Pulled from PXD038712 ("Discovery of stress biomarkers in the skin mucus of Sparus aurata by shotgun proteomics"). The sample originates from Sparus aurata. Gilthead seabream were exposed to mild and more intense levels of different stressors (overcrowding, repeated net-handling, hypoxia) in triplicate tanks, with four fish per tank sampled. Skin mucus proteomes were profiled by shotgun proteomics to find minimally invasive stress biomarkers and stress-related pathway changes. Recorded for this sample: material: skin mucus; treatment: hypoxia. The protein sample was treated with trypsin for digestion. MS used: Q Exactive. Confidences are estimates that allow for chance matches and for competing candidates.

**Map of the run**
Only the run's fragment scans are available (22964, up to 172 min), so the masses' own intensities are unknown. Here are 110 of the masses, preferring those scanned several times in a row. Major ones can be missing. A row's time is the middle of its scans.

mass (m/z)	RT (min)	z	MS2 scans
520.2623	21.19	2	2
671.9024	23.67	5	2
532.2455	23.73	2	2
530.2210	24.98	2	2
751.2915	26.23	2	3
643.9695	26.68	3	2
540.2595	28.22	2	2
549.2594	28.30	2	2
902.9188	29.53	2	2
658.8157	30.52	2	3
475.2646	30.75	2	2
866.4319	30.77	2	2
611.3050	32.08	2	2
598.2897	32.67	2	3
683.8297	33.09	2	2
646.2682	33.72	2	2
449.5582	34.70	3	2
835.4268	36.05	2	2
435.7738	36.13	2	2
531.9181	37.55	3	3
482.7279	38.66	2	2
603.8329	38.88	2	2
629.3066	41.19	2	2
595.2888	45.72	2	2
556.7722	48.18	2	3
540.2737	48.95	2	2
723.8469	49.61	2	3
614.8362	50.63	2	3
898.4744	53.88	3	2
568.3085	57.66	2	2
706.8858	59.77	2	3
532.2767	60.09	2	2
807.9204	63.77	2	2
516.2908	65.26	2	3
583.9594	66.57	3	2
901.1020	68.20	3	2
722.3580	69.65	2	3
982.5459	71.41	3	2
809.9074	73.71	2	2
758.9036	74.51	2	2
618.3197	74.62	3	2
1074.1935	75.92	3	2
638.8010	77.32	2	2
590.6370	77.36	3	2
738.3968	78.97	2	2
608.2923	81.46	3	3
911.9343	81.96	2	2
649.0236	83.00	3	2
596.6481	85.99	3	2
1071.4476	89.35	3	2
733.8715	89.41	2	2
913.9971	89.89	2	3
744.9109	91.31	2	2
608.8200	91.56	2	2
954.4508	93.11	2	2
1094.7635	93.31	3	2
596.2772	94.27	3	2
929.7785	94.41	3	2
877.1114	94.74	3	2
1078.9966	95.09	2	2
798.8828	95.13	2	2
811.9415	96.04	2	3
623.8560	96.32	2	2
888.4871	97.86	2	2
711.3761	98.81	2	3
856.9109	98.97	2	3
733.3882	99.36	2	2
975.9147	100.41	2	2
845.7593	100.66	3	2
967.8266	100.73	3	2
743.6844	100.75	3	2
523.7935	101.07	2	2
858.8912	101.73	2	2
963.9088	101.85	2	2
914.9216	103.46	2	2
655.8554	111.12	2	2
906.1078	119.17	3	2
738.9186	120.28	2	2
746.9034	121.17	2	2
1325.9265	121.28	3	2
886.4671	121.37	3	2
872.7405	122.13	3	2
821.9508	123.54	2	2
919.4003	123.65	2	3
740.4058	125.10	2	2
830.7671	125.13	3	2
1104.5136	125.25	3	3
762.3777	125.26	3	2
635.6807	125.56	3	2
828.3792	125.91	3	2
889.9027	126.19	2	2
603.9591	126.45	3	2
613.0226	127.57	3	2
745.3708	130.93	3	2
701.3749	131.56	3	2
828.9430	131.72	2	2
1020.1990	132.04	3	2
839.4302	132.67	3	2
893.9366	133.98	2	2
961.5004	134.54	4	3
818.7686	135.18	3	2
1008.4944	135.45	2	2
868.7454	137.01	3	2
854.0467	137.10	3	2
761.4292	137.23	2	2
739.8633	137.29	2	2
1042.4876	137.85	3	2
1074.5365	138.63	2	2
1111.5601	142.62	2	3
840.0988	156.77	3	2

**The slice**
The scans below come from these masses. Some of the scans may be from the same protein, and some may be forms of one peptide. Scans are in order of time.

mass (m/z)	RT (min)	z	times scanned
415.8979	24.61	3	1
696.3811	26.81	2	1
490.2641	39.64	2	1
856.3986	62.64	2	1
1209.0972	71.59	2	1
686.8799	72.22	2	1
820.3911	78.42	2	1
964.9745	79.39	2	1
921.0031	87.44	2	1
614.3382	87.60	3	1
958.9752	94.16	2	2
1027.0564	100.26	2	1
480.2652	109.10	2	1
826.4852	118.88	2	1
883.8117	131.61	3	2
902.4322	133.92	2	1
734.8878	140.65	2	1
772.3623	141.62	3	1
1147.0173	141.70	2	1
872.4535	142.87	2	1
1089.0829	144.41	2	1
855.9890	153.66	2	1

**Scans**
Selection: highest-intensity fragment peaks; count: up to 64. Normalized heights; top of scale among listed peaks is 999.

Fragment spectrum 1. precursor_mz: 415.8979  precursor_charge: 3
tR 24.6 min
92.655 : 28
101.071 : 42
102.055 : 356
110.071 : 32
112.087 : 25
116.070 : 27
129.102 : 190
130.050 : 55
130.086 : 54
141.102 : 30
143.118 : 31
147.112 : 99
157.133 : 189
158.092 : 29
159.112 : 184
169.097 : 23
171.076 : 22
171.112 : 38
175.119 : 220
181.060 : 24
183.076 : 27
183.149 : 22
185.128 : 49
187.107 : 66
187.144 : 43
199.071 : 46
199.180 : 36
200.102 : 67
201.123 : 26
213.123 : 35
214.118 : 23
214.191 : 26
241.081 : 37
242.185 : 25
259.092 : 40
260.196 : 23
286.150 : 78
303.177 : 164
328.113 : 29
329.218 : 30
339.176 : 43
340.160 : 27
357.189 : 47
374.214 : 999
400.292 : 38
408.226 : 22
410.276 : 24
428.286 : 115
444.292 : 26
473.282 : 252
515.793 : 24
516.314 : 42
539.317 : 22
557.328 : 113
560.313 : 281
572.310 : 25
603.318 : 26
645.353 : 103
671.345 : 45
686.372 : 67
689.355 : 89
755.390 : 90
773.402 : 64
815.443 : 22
Candidates, best first:
  KLSVEESVAQR: high, 99%
Annotated peaks: 101.071 -> immonium Q, 102.055 -> immonium E, 112.087 -> immonium R-17, 143.118 -> VA-28 internal, 158.092 -> y1-17, 159.112 -> SV-28 internal, 169.097 -> SV-18 internal, 171.112 -> VA internal, 175.119 -> y1, 187.107 -> SV internal, 200.102 -> AQ internal, 201.123 -> LS internal, 214.191 -> a2, 241.081 -> EE-18 internal, 242.185 -> b2, 259.092 -> EE internal, 286.150 -> y2-17, 303.177 -> y2, 329.218 -> b3, 357.189 -> y3-17, 374.214 -> y3, 400.292 -> a4, 410.276 -> b4-18, 428.286 -> b4, 473.282 -> y4, 539.317 -> b5-18, 557.328 -> b5, 560.313 -> y5, 671.345 -> y6-18, 686.372 -> b6, 689.355 -> y6, 755.390 -> b7-18, 773.402 -> b7

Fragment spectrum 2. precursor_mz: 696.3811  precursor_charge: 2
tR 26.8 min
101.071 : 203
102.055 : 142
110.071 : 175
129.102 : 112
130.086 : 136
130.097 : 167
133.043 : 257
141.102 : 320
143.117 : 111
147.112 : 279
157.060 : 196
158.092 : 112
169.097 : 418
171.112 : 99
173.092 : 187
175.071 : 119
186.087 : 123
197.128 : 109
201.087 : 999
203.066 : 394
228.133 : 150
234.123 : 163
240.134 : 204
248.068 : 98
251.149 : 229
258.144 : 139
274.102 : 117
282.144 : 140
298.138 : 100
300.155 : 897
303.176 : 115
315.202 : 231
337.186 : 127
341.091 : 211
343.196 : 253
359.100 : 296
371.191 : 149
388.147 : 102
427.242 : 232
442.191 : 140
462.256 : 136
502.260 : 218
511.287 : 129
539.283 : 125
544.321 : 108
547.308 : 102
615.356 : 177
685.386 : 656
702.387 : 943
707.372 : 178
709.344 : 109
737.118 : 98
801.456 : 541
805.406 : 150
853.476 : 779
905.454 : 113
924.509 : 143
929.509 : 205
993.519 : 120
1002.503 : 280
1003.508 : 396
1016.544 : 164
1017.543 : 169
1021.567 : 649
Candidates, best first:
  AEVAPAPAPTTAPAK: high, 99%
Annotated peaks: 102.055 -> immonium E, 129.102 -> y1-18, 130.086 -> y1-17, 147.112 -> y1, 173.092 -> a2, 201.087 -> b2, 240.134 -> APA internal, 282.144 -> b3-18, 300.155 -> b3, 315.202 -> y3, 337.186 -> APAP internal, 343.196 -> y7(2+), 371.191 -> b4, 427.242 -> y9(2+), 511.287 -> y11(2+), 539.283 -> b6, 685.386 -> y7, 707.372 -> b8, 853.476 -> y9, 924.509 -> y10, 1021.567 -> y11
Another precursor seems to contribute: SDANPTNEVSVEK/2 at m/z 695.33, with 203.066 -> b2, 274.102 -> b3, 388.147 -> b4, 462.256 -> y4, 905.454 -> y8, 1002.503 -> y9

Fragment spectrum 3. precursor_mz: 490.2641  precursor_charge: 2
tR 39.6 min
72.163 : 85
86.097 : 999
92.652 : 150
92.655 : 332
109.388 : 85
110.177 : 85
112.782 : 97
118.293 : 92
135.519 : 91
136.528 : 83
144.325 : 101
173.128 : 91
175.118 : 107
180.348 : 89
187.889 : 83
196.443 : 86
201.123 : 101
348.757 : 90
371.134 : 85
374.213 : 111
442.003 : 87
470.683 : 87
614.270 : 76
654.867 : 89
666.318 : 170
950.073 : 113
Candidates, best first:
  LSIYEAQR: fairly high, 95%
Annotated peaks: 86.097 -> immonium L/I, 173.128 -> a2, 175.118 -> y1, 201.123 -> b2, 374.213 -> y3, 666.318 -> y5

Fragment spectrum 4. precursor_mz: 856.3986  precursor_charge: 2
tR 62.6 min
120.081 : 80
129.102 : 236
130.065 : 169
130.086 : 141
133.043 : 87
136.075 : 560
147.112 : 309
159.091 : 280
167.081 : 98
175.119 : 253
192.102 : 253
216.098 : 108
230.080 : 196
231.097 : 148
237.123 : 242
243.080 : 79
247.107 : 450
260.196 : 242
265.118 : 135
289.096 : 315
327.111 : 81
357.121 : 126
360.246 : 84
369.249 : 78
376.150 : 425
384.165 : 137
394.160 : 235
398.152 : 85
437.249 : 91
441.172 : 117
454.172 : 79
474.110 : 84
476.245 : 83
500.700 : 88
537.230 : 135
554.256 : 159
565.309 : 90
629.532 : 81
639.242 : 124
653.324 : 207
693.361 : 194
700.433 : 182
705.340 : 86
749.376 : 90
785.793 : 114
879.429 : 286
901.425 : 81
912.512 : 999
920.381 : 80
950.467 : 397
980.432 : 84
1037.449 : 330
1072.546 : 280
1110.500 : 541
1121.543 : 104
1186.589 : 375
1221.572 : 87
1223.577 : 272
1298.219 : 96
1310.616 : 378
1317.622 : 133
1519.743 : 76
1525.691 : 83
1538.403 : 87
Candidates, best first:
  WSQSLC(cam)AGEQQYVR: high, 99%
Annotated peaks: 133.043 -> immonium C(cam), 136.075 -> immonium Y, 159.091 -> immonium W, 175.119 -> y1, 289.096 -> C(cam)AG internal, 384.165 -> b3-18, 437.249 -> y3, 565.309 -> y4, 693.361 -> y5, 879.429 -> y7, 950.467 -> y8, 1110.500 -> y9, 1223.577 -> y10, 1310.616 -> y11, 1525.691 -> y13
Another precursor seems to contribute: YTEMNC(cam)PDNNLVIK/2 at m/z 855.89, with 147.112 -> y1, 260.196 -> y2, 265.118 -> b2, 394.160 -> b3, 639.242 -> b5, 700.433 -> y6, 912.512 -> y8, 1072.546 -> y9, 1186.589 -> y10, 1317.622 -> y11

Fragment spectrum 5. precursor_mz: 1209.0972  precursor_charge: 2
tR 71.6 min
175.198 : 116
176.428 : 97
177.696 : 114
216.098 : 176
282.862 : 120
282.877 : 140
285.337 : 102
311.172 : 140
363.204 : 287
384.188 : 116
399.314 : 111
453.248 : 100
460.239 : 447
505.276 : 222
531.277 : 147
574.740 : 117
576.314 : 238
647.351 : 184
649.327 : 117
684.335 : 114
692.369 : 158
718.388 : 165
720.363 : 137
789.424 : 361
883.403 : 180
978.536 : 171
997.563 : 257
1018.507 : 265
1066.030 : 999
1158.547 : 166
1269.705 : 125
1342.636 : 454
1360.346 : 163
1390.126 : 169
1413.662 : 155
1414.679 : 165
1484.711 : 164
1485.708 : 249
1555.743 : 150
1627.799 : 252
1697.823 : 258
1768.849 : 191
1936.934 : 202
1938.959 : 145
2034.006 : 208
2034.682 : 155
Candidates, best first:
  SGAAPPPAAAAAAAPVVEEEEAPESK: fairly high, 90%
Annotated peaks: 216.098 -> b3, 311.172 -> PAAA internal, 363.204 -> APPP internal, 384.188 -> b5, 453.248 -> PAAAAA internal, 460.239 -> y4, 505.276 -> PPPAAA internal, 531.277 -> y5, 649.327 -> b8, 692.369 -> a9, 720.363 -> b9, 1066.030 -> y22(2+), 1342.636 -> y12, 1413.662 -> y13, 1484.711 -> y14, 1485.708 -> y14 iso1, 1555.743 -> y15, 1697.823 -> y17, 1768.849 -> y18, 1936.934 -> y20, 2034.006 -> y21

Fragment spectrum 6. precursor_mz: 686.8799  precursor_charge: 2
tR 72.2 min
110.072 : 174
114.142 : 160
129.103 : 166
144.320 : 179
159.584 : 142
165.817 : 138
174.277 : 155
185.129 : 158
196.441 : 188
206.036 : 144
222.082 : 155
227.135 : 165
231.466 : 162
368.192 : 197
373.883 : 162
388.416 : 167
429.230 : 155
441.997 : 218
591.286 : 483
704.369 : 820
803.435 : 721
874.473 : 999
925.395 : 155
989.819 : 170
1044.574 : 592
Candidates, best first:
  GSIAGIAVLSSNQR: fairly high, 90%
Annotated peaks: 185.129 -> IA internal, 368.192 -> b5-18, 429.230 -> y8-17(2+), 591.286 -> y5, 704.369 -> y6, 803.435 -> y7, 874.473 -> y8, 1044.574 -> y10

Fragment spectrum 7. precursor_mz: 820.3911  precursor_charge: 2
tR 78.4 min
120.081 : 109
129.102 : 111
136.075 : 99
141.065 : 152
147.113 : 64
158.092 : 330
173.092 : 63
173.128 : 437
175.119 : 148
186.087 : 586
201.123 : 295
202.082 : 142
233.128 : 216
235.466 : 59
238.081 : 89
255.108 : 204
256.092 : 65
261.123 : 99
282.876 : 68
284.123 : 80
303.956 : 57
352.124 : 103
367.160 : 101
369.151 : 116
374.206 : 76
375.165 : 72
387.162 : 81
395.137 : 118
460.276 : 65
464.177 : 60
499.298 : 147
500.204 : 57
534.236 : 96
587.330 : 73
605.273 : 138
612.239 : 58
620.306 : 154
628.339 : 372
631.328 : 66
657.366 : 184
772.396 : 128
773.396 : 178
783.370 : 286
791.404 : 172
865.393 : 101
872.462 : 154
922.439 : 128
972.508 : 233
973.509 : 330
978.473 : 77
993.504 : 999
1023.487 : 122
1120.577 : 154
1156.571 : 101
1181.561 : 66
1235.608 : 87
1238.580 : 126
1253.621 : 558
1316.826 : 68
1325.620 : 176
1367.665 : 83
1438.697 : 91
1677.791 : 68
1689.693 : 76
Candidates, best first:
  NASNPYPIYC(cam)AIEK: high, 99%
Annotated peaks: 129.102 -> y1-18, 136.075 -> immonium Y, 147.113 -> y1, 158.092 -> a2, 186.087 -> b2, 255.108 -> b3-18, 256.092 -> b3-17, 369.151 -> b4-18, 374.206 -> YPI internal, 375.165 -> NPY internal, 387.162 -> b4, 395.137 -> YC(cam)A internal, 460.276 -> y4, 534.236 -> PIYC(cam) internal, 605.273 -> PIYC(cam)A internal, 620.306 -> y5, 783.370 -> y6, 993.504 -> y8, 1156.571 -> y9, 1235.608 -> y10-18, 1253.621 -> y10, 1367.665 -> y11
Another precursor seems to contribute: EATTDFTVDASPLNR/2 at m/z 818.90, with 175.119 -> y1, 499.298 -> y4, 657.366 -> y6, 772.396 -> y7, 865.393 -> b8, 972.508 -> y9

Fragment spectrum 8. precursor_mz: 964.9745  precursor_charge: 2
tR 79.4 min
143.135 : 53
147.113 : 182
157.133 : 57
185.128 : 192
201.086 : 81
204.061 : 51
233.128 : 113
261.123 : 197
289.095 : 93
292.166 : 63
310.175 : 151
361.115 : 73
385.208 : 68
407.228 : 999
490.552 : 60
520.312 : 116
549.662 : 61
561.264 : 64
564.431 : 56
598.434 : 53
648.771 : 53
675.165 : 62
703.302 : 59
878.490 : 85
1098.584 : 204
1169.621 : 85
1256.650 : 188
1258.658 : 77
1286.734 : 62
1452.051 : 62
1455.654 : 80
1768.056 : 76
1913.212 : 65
Candidates, best first:
  LAAEC(cam)QSAGYSGTLIPYK: high, 99%
Annotated peaks: 147.113 -> y1, 157.133 -> a2, 185.128 -> b2, 201.086 -> AE internal, 233.128 -> PY-28 internal, 261.123 -> PY internal, 289.095 -> C(cam)Q internal, 292.166 -> y2-18, 310.175 -> y2, 361.115 -> AEC(cam) internal, 385.208 -> b4, 407.228 -> y3, 520.312 -> y4, 878.490 -> y8, 1098.584 -> y10, 1169.621 -> y11, 1256.650 -> y12

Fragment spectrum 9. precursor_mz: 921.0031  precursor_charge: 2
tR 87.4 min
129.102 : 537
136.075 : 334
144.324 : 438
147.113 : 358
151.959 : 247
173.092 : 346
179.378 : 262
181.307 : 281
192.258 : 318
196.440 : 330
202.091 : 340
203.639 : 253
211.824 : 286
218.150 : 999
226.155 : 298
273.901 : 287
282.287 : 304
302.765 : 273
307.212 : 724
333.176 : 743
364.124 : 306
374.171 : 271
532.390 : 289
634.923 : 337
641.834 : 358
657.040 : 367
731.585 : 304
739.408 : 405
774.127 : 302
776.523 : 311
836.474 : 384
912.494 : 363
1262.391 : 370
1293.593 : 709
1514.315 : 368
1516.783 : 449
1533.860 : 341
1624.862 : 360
Candidates, best first:
  KPVSAQQLLDSDIIDAK: fairly high, 90%
Annotated peaks: 129.102 -> y1-18, 147.113 -> y1, 218.150 -> y2, 226.155 -> b2, 307.212 -> b3-18, 333.176 -> y3, 641.834 -> b12(2+), 739.408 -> b7, 912.494 -> precursor-17(2+), 1516.783 -> y14

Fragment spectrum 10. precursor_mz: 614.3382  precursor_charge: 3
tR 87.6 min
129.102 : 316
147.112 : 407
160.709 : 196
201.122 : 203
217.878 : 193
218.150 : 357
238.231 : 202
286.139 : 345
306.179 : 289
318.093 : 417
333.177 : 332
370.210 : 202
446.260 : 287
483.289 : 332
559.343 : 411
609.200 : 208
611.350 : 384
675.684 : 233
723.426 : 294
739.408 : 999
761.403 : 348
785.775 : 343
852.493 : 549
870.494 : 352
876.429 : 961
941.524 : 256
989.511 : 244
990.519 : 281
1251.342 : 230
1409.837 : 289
The same neutral mass as scan 9, in a different charge state and at about the same time. Recurring here: that scan's b7, y1, y2 and y3.
Candidates, best first:
  KPVSAQQLLDSDIIDAK: high, 99%
Annotated peaks: 129.102 -> y1-18, 147.112 -> y1, 201.122 -> y2-17, 218.150 -> y2, 306.179 -> b6(2+), 318.093 -> DSD internal, 333.177 -> y3, 370.210 -> b7(2+), 446.260 -> y4, 483.289 -> b5, 559.343 -> y5, 611.350 -> b6, 739.408 -> b7, 761.403 -> y7, 852.493 -> b8, 876.429 -> y8, 989.511 -> y9, 990.519 -> y9 iso1
Another precursor seems to contribute: DGLAFNALIHR/2 at m/z 613.84, with 286.139 -> b3, 723.426 -> y6, 870.494 -> y7, 941.524 -> y8

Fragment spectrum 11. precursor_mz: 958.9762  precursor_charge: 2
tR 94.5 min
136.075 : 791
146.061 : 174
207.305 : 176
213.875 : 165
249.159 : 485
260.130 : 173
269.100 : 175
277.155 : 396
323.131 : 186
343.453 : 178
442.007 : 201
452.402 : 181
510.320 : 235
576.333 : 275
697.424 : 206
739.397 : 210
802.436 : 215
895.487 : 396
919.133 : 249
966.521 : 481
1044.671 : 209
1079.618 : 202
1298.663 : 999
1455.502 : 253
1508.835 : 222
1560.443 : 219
Candidates, best first:
  YLEGTNC(cam)IAGVYLQSTK: fairly high, 90%
Annotated peaks: 136.075 -> immonium Y, 249.159 -> a2, 277.155 -> b2, 576.333 -> y5, 739.397 -> y6, 895.487 -> y8, 966.521 -> y9, 1079.618 -> y10

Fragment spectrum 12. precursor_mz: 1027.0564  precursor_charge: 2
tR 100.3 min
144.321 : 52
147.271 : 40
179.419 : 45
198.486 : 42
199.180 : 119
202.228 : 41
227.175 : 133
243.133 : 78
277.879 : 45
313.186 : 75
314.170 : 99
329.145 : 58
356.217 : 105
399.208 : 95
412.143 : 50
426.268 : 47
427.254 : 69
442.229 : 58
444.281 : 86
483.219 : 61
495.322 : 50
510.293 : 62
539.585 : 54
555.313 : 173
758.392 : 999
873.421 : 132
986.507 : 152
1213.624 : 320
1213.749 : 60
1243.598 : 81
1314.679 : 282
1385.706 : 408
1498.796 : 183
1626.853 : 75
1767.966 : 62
Candidates, best first:
  LLEAQIATGGIIDPVYSHR: high, 99%
Annotated peaks: 199.180 -> a2, 227.175 -> b2, 243.133 -> LE internal, 313.186 -> AQI internal, 314.170 -> LEA internal, 329.145 -> EAQ internal, 356.217 -> b3, 399.208 -> y3, 427.254 -> b4, 442.229 -> LEAQ internal, 555.313 -> b5, 758.392 -> y6, 873.421 -> y7, 986.507 -> y8, 1213.624 -> y11, 1314.679 -> y12, 1385.706 -> y13, 1498.796 -> y14, 1626.853 -> y15

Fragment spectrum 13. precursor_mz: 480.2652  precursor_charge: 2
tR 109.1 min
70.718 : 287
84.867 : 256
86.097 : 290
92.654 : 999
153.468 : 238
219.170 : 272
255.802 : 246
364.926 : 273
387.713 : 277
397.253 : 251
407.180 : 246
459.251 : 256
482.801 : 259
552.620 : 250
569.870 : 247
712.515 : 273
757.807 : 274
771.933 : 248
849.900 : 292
Candidates, best first: no peptide assigned

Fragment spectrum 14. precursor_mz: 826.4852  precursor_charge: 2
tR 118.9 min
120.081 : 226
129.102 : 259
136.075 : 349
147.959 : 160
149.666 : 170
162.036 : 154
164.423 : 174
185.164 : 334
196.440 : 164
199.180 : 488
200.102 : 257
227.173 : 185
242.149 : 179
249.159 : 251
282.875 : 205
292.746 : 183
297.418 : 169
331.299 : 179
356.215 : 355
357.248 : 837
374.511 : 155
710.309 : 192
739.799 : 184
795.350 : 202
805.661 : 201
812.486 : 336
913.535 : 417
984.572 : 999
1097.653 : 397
Candidates, best first:
  LLEAQIATGGIIDPLK: fairly high, 90%
Annotated peaks: 129.102 -> y1-18, 199.180 -> a2, 200.102 -> AQ internal, 227.173 -> b2, 242.149 -> QI internal, 356.215 -> b3, 357.248 -> y3, 812.486 -> y8, 913.535 -> y9, 984.572 -> y10, 1097.653 -> y11

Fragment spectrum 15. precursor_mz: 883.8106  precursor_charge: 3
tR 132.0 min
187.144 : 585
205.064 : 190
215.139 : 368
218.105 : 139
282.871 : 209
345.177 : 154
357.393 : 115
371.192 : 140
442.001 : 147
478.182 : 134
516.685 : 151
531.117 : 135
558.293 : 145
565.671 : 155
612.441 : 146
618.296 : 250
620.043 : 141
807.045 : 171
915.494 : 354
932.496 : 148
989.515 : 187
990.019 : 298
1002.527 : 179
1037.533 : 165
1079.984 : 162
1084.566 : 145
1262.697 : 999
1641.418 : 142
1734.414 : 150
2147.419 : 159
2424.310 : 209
Candidates, best first:
  TLSSLGINC(cam)TAGLVPHIALLGSGGGQR: low, 60%
  something unlisted: low, 40%
Annotated peaks: 187.144 -> a2, 215.139 -> b2, 345.177 -> SSLG internal, 371.192 -> b4-18, 618.296 -> y7, 915.494 -> y10, 932.496 -> y19(2+), 989.515 -> y20(2+), 990.019 -> y20(2+) iso1, 1262.697 -> y13

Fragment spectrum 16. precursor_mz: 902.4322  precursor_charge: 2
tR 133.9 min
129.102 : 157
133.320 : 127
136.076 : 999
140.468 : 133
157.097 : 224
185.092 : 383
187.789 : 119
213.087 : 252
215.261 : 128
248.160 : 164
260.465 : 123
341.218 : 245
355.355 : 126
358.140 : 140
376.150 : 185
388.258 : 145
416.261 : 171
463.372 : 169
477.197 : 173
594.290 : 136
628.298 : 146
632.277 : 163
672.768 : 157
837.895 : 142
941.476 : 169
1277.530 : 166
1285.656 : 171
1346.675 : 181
Candidates, best first:
  DPYTGNTISLFQAM(ox)TK selected as M+1: medium, 65%
  DPYTGN(deam)TISLFQAM(ox)TK: very low, 15%
  something unlisted: very low, 20%
Annotated peaks for the first candidate: 129.102 -> y1-18, 136.076 -> immonium Y, 185.092 -> a2, 213.087 -> b2, 248.160 -> y2, 358.140 -> b3-18, 376.150 -> b3, 477.197 -> b4, 594.290 -> y5, 941.476 -> y8

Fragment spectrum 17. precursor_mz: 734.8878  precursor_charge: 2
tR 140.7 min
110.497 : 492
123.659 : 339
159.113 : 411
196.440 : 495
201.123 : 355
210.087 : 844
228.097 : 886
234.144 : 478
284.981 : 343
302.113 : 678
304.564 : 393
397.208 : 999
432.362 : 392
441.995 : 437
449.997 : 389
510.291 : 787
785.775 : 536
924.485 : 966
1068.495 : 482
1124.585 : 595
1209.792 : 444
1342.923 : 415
Candidates, best first:
  GTSVSLWDLLYSK: fairly high, 90%
Annotated peaks: 228.097 -> b3-18, 234.144 -> y2, 397.208 -> y3, 510.291 -> y4, 924.485 -> y7, 1124.585 -> y9

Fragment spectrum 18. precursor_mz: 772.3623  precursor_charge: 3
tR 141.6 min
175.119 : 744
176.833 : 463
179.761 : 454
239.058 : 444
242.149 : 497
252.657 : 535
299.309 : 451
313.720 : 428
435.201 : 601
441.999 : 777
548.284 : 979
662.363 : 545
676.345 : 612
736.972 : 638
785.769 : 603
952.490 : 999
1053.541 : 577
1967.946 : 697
Candidates, best first:
  GFFDPNNNENLTYLQLMER: fairly high, 90%
Annotated peaks: 175.119 -> y1, 242.149 -> LQ internal, 435.201 -> y3, 548.284 -> y4, 676.345 -> y5, 952.490 -> y7, 1053.541 -> y8

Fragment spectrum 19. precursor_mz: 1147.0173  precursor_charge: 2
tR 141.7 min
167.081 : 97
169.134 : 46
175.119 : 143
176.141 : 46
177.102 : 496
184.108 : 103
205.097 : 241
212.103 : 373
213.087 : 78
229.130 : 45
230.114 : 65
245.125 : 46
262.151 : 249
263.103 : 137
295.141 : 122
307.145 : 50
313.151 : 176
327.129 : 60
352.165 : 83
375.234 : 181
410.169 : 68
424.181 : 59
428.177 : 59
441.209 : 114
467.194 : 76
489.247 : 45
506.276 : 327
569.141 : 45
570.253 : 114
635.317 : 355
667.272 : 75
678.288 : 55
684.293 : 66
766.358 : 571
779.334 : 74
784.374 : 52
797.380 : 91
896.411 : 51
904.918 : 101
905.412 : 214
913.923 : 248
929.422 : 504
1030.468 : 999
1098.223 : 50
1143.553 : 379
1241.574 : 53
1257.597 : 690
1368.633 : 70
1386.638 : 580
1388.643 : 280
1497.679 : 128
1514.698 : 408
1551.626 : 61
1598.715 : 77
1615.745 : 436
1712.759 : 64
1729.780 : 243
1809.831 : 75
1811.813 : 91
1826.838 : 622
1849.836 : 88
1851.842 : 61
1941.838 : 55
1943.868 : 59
Candidates, best first:
  GFFDPNTQENLTYMEMLSR: high, 99%
Annotated peaks: 175.119 -> y1, 177.102 -> a2, 184.108 -> PN-28 internal, 205.097 -> b2, 212.103 -> PN internal, 213.087 -> DP internal, 230.114 -> TQ internal, 245.125 -> y2-17, 262.151 -> y2, 263.103 -> FD internal, 295.141 -> PNT-18 internal, 313.151 -> PNT internal, 327.129 -> DPN internal, 352.165 -> b3, 375.234 -> y3, 410.169 -> FFD internal, 428.177 -> DPNT internal, 441.209 -> PNTQ internal, 467.194 -> b4, 489.247 -> y4-17, 506.276 -> y4, 570.253 -> PNTQE internal, 635.317 -> y5, 678.288 -> b6, 684.293 -> PNTQEN internal, 766.358 -> y6, 779.334 -> b7, 904.918 -> y15-18(2+), 905.412 -> y15-17(2+), 913.923 -> y15(2+), 929.422 -> y7, 1030.468 -> y8, 1143.553 -> y9, 1257.597 -> y10, 1368.633 -> y11-18, 1386.638 -> y11, 1497.679 -> y12-17, 1514.698 -> y12, 1598.715 -> y13-17, 1615.745 -> y13, 1712.759 -> y14-17, 1729.780 -> y14, 1826.838 -> y15

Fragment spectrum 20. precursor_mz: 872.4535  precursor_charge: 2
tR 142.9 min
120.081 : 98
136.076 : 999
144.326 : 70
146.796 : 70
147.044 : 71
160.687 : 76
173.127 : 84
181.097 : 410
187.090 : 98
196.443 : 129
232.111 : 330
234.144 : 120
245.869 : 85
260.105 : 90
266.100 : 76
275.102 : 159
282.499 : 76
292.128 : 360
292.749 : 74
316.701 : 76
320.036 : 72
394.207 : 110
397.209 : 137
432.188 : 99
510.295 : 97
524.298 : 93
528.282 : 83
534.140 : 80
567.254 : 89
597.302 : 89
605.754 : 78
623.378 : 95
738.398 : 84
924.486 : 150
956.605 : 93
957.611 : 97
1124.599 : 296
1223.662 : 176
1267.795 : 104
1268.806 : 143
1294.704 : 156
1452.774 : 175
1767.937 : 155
Candidates, best first:
  YQGTAVSLWDLLYSK: high, 99%
Annotated peaks: 136.076 -> immonium Y, 234.144 -> y2, 275.102 -> b2-17, 292.128 -> b2, 397.209 -> y3, 432.188 -> b4-18, 510.295 -> y4, 528.282 -> LWDL internal, 623.378 -> y5, 738.398 -> y6, 924.486 -> y7, 1124.599 -> y9, 1223.662 -> y10, 1294.704 -> y11, 1452.774 -> y13

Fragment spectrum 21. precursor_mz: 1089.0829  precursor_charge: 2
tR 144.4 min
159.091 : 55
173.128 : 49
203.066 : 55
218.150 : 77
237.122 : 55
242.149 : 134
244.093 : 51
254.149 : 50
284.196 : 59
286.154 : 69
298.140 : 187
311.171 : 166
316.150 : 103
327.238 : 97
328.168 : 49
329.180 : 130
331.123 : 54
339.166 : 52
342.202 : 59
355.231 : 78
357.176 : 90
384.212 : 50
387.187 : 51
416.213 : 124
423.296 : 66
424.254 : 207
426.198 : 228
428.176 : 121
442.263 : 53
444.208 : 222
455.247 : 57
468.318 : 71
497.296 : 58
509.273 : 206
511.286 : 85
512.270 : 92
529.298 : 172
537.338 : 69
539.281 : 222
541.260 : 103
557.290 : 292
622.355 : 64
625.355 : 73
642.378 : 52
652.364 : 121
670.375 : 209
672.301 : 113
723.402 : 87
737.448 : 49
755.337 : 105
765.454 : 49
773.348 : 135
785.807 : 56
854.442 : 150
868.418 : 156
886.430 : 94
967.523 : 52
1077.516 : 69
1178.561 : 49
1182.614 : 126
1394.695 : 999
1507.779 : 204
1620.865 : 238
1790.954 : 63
Candidates, best first:
  DSIAGILLPDSQIMTIYQAK: high, 99%
Annotated peaks: 203.066 -> b2, 218.150 -> y2, 242.149 -> QI internal, 284.196 -> GIL internal, 298.140 -> b3-18, 316.150 -> b3, 329.180 -> y3-17, 331.123 -> DSQ internal, 355.231 -> IAGI internal, 387.187 -> b4, 416.213 -> a5, 426.198 -> b5-18, 428.176 -> PDSQ internal, 444.208 -> b5, 509.273 -> y4, 529.298 -> a6, 539.281 -> b6-18, 541.260 -> PDSQI internal, 557.290 -> b6, 622.355 -> y5, 642.378 -> a7, 652.364 -> b7-18, 670.375 -> b7, 672.301 -> PDSQIM internal, 723.402 -> y6, 765.454 -> b8-18, 854.442 -> y7, 967.523 -> y8, 1182.614 -> y10, 1394.695 -> y12, 1507.779 -> y13, 1620.865 -> y14, 1790.954 -> y16

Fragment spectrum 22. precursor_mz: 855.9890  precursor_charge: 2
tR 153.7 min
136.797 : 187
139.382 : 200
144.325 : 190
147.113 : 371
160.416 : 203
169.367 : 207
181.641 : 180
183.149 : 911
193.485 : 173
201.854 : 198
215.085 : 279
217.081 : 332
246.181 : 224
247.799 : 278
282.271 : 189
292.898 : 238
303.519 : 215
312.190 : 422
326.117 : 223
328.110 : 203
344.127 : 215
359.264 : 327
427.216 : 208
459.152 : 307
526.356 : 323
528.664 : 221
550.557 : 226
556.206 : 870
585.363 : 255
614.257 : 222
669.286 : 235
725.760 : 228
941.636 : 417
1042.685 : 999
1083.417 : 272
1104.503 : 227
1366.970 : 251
Candidates, best first:
  C(pyrocam)VTDPITGLSLLVIVK: medium, 70%
  something unlisted: very low, 30%
Annotated peaks: 147.113 -> y1, 215.085 -> a2, 246.181 -> y2, 312.190 -> PIT internal, 326.117 -> b3-18, 344.127 -> b3, 359.264 -> y3, 427.216 -> TDPI internal, 459.152 -> b4, 556.206 -> b5, 669.286 -> b6, 941.636 -> y9, 1042.685 -> y10

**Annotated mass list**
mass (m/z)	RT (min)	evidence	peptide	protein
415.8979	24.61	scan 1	KLSVEESVAQR	EPPK1
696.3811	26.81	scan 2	AEVAPAPAPTTAPAK	Histone H1 (A0A671VCQ7)
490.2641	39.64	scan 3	LSIYEAQR	EPPK1
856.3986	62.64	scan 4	WSQSLC(cam)AGEQQYVR	Cytosolic phospholipase A2 gamma-like (A0A671V3Z8)
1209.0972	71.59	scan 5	SGAAPPPAAAAAAAPVVEEEEAPESK	CDV3
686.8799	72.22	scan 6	GSIAGIAVLSSNQR	EPPK1
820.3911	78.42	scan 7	NASNPYPIYC(cam)AIEK	Cytosolic phospholipase A2 gamma-like (A0A671V3Z8)
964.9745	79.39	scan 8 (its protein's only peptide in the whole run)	LAAEC(cam)QSAGYSGTLIPYK	DHRS11 (rests on one peptide)
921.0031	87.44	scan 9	KPVSAQQLLDSDIIDAK	EPPK1
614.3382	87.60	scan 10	KPVSAQQLLDSDIIDAK	EPPK1
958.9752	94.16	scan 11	YLEGTNC(cam)IAGVYLQSTK	EPPK1
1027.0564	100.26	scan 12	LLEAQIATGGIIDPVYSHR	EPPK1
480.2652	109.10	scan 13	unlabelled	-
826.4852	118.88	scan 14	LLEAQIATGGIIDPLK	EPPK1
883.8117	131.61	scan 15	TLSSLGINC(cam)TAGLVPHIALLGSGGGQR (uncertain)	Cytosolic phospholipase A2 gamma-like (A0A671V3Z8), if the peptide is right
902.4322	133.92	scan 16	DPYTGNTISLFQAM(ox)TK selected as M+1 (uncertain)	EPPK1, if the peptide is right
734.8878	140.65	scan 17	GTSVSLWDLLYSK	EPPK1
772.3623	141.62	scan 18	GFFDPNNNENLTYLQLMER	EPPK1
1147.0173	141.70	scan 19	GFFDPNTQENLTYMEMLSR	EPPK1
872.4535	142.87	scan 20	YQGTAVSLWDLLYSK	EPPK1
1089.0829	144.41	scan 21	DSIAGILLPDSQIMTIYQAK	EPPK1
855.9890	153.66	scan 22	C(pyrocam)VTDPITGLSLLVIVK (uncertain)	EPPK1, if the peptide is right

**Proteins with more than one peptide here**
- Scans 1, 3, 6, 9, 10, 11, 12, 14, 17, 18, 19, 20 and 21: 12 peptides of Epiplakin 1 (EPPK1, A0A671YTV0). These scans cover residues 45-58, 299-318, 454-472, 638-645, 733-748, 780-798, 910-926, 1388-1406, 1499-1511, 1595-1611, 1651-1661 and 2145-2159 of its 3396 residues. Scans 16 and 22 may belong here too.
- Scans 4 and 7: 2 peptides of Cytosolic phospholipase A2 gamma-like (LOC115595921, A0A671V3Z8). These scans cover residues 43-56 and 198-211 of its 577 residues. Scan 15 may belong here too.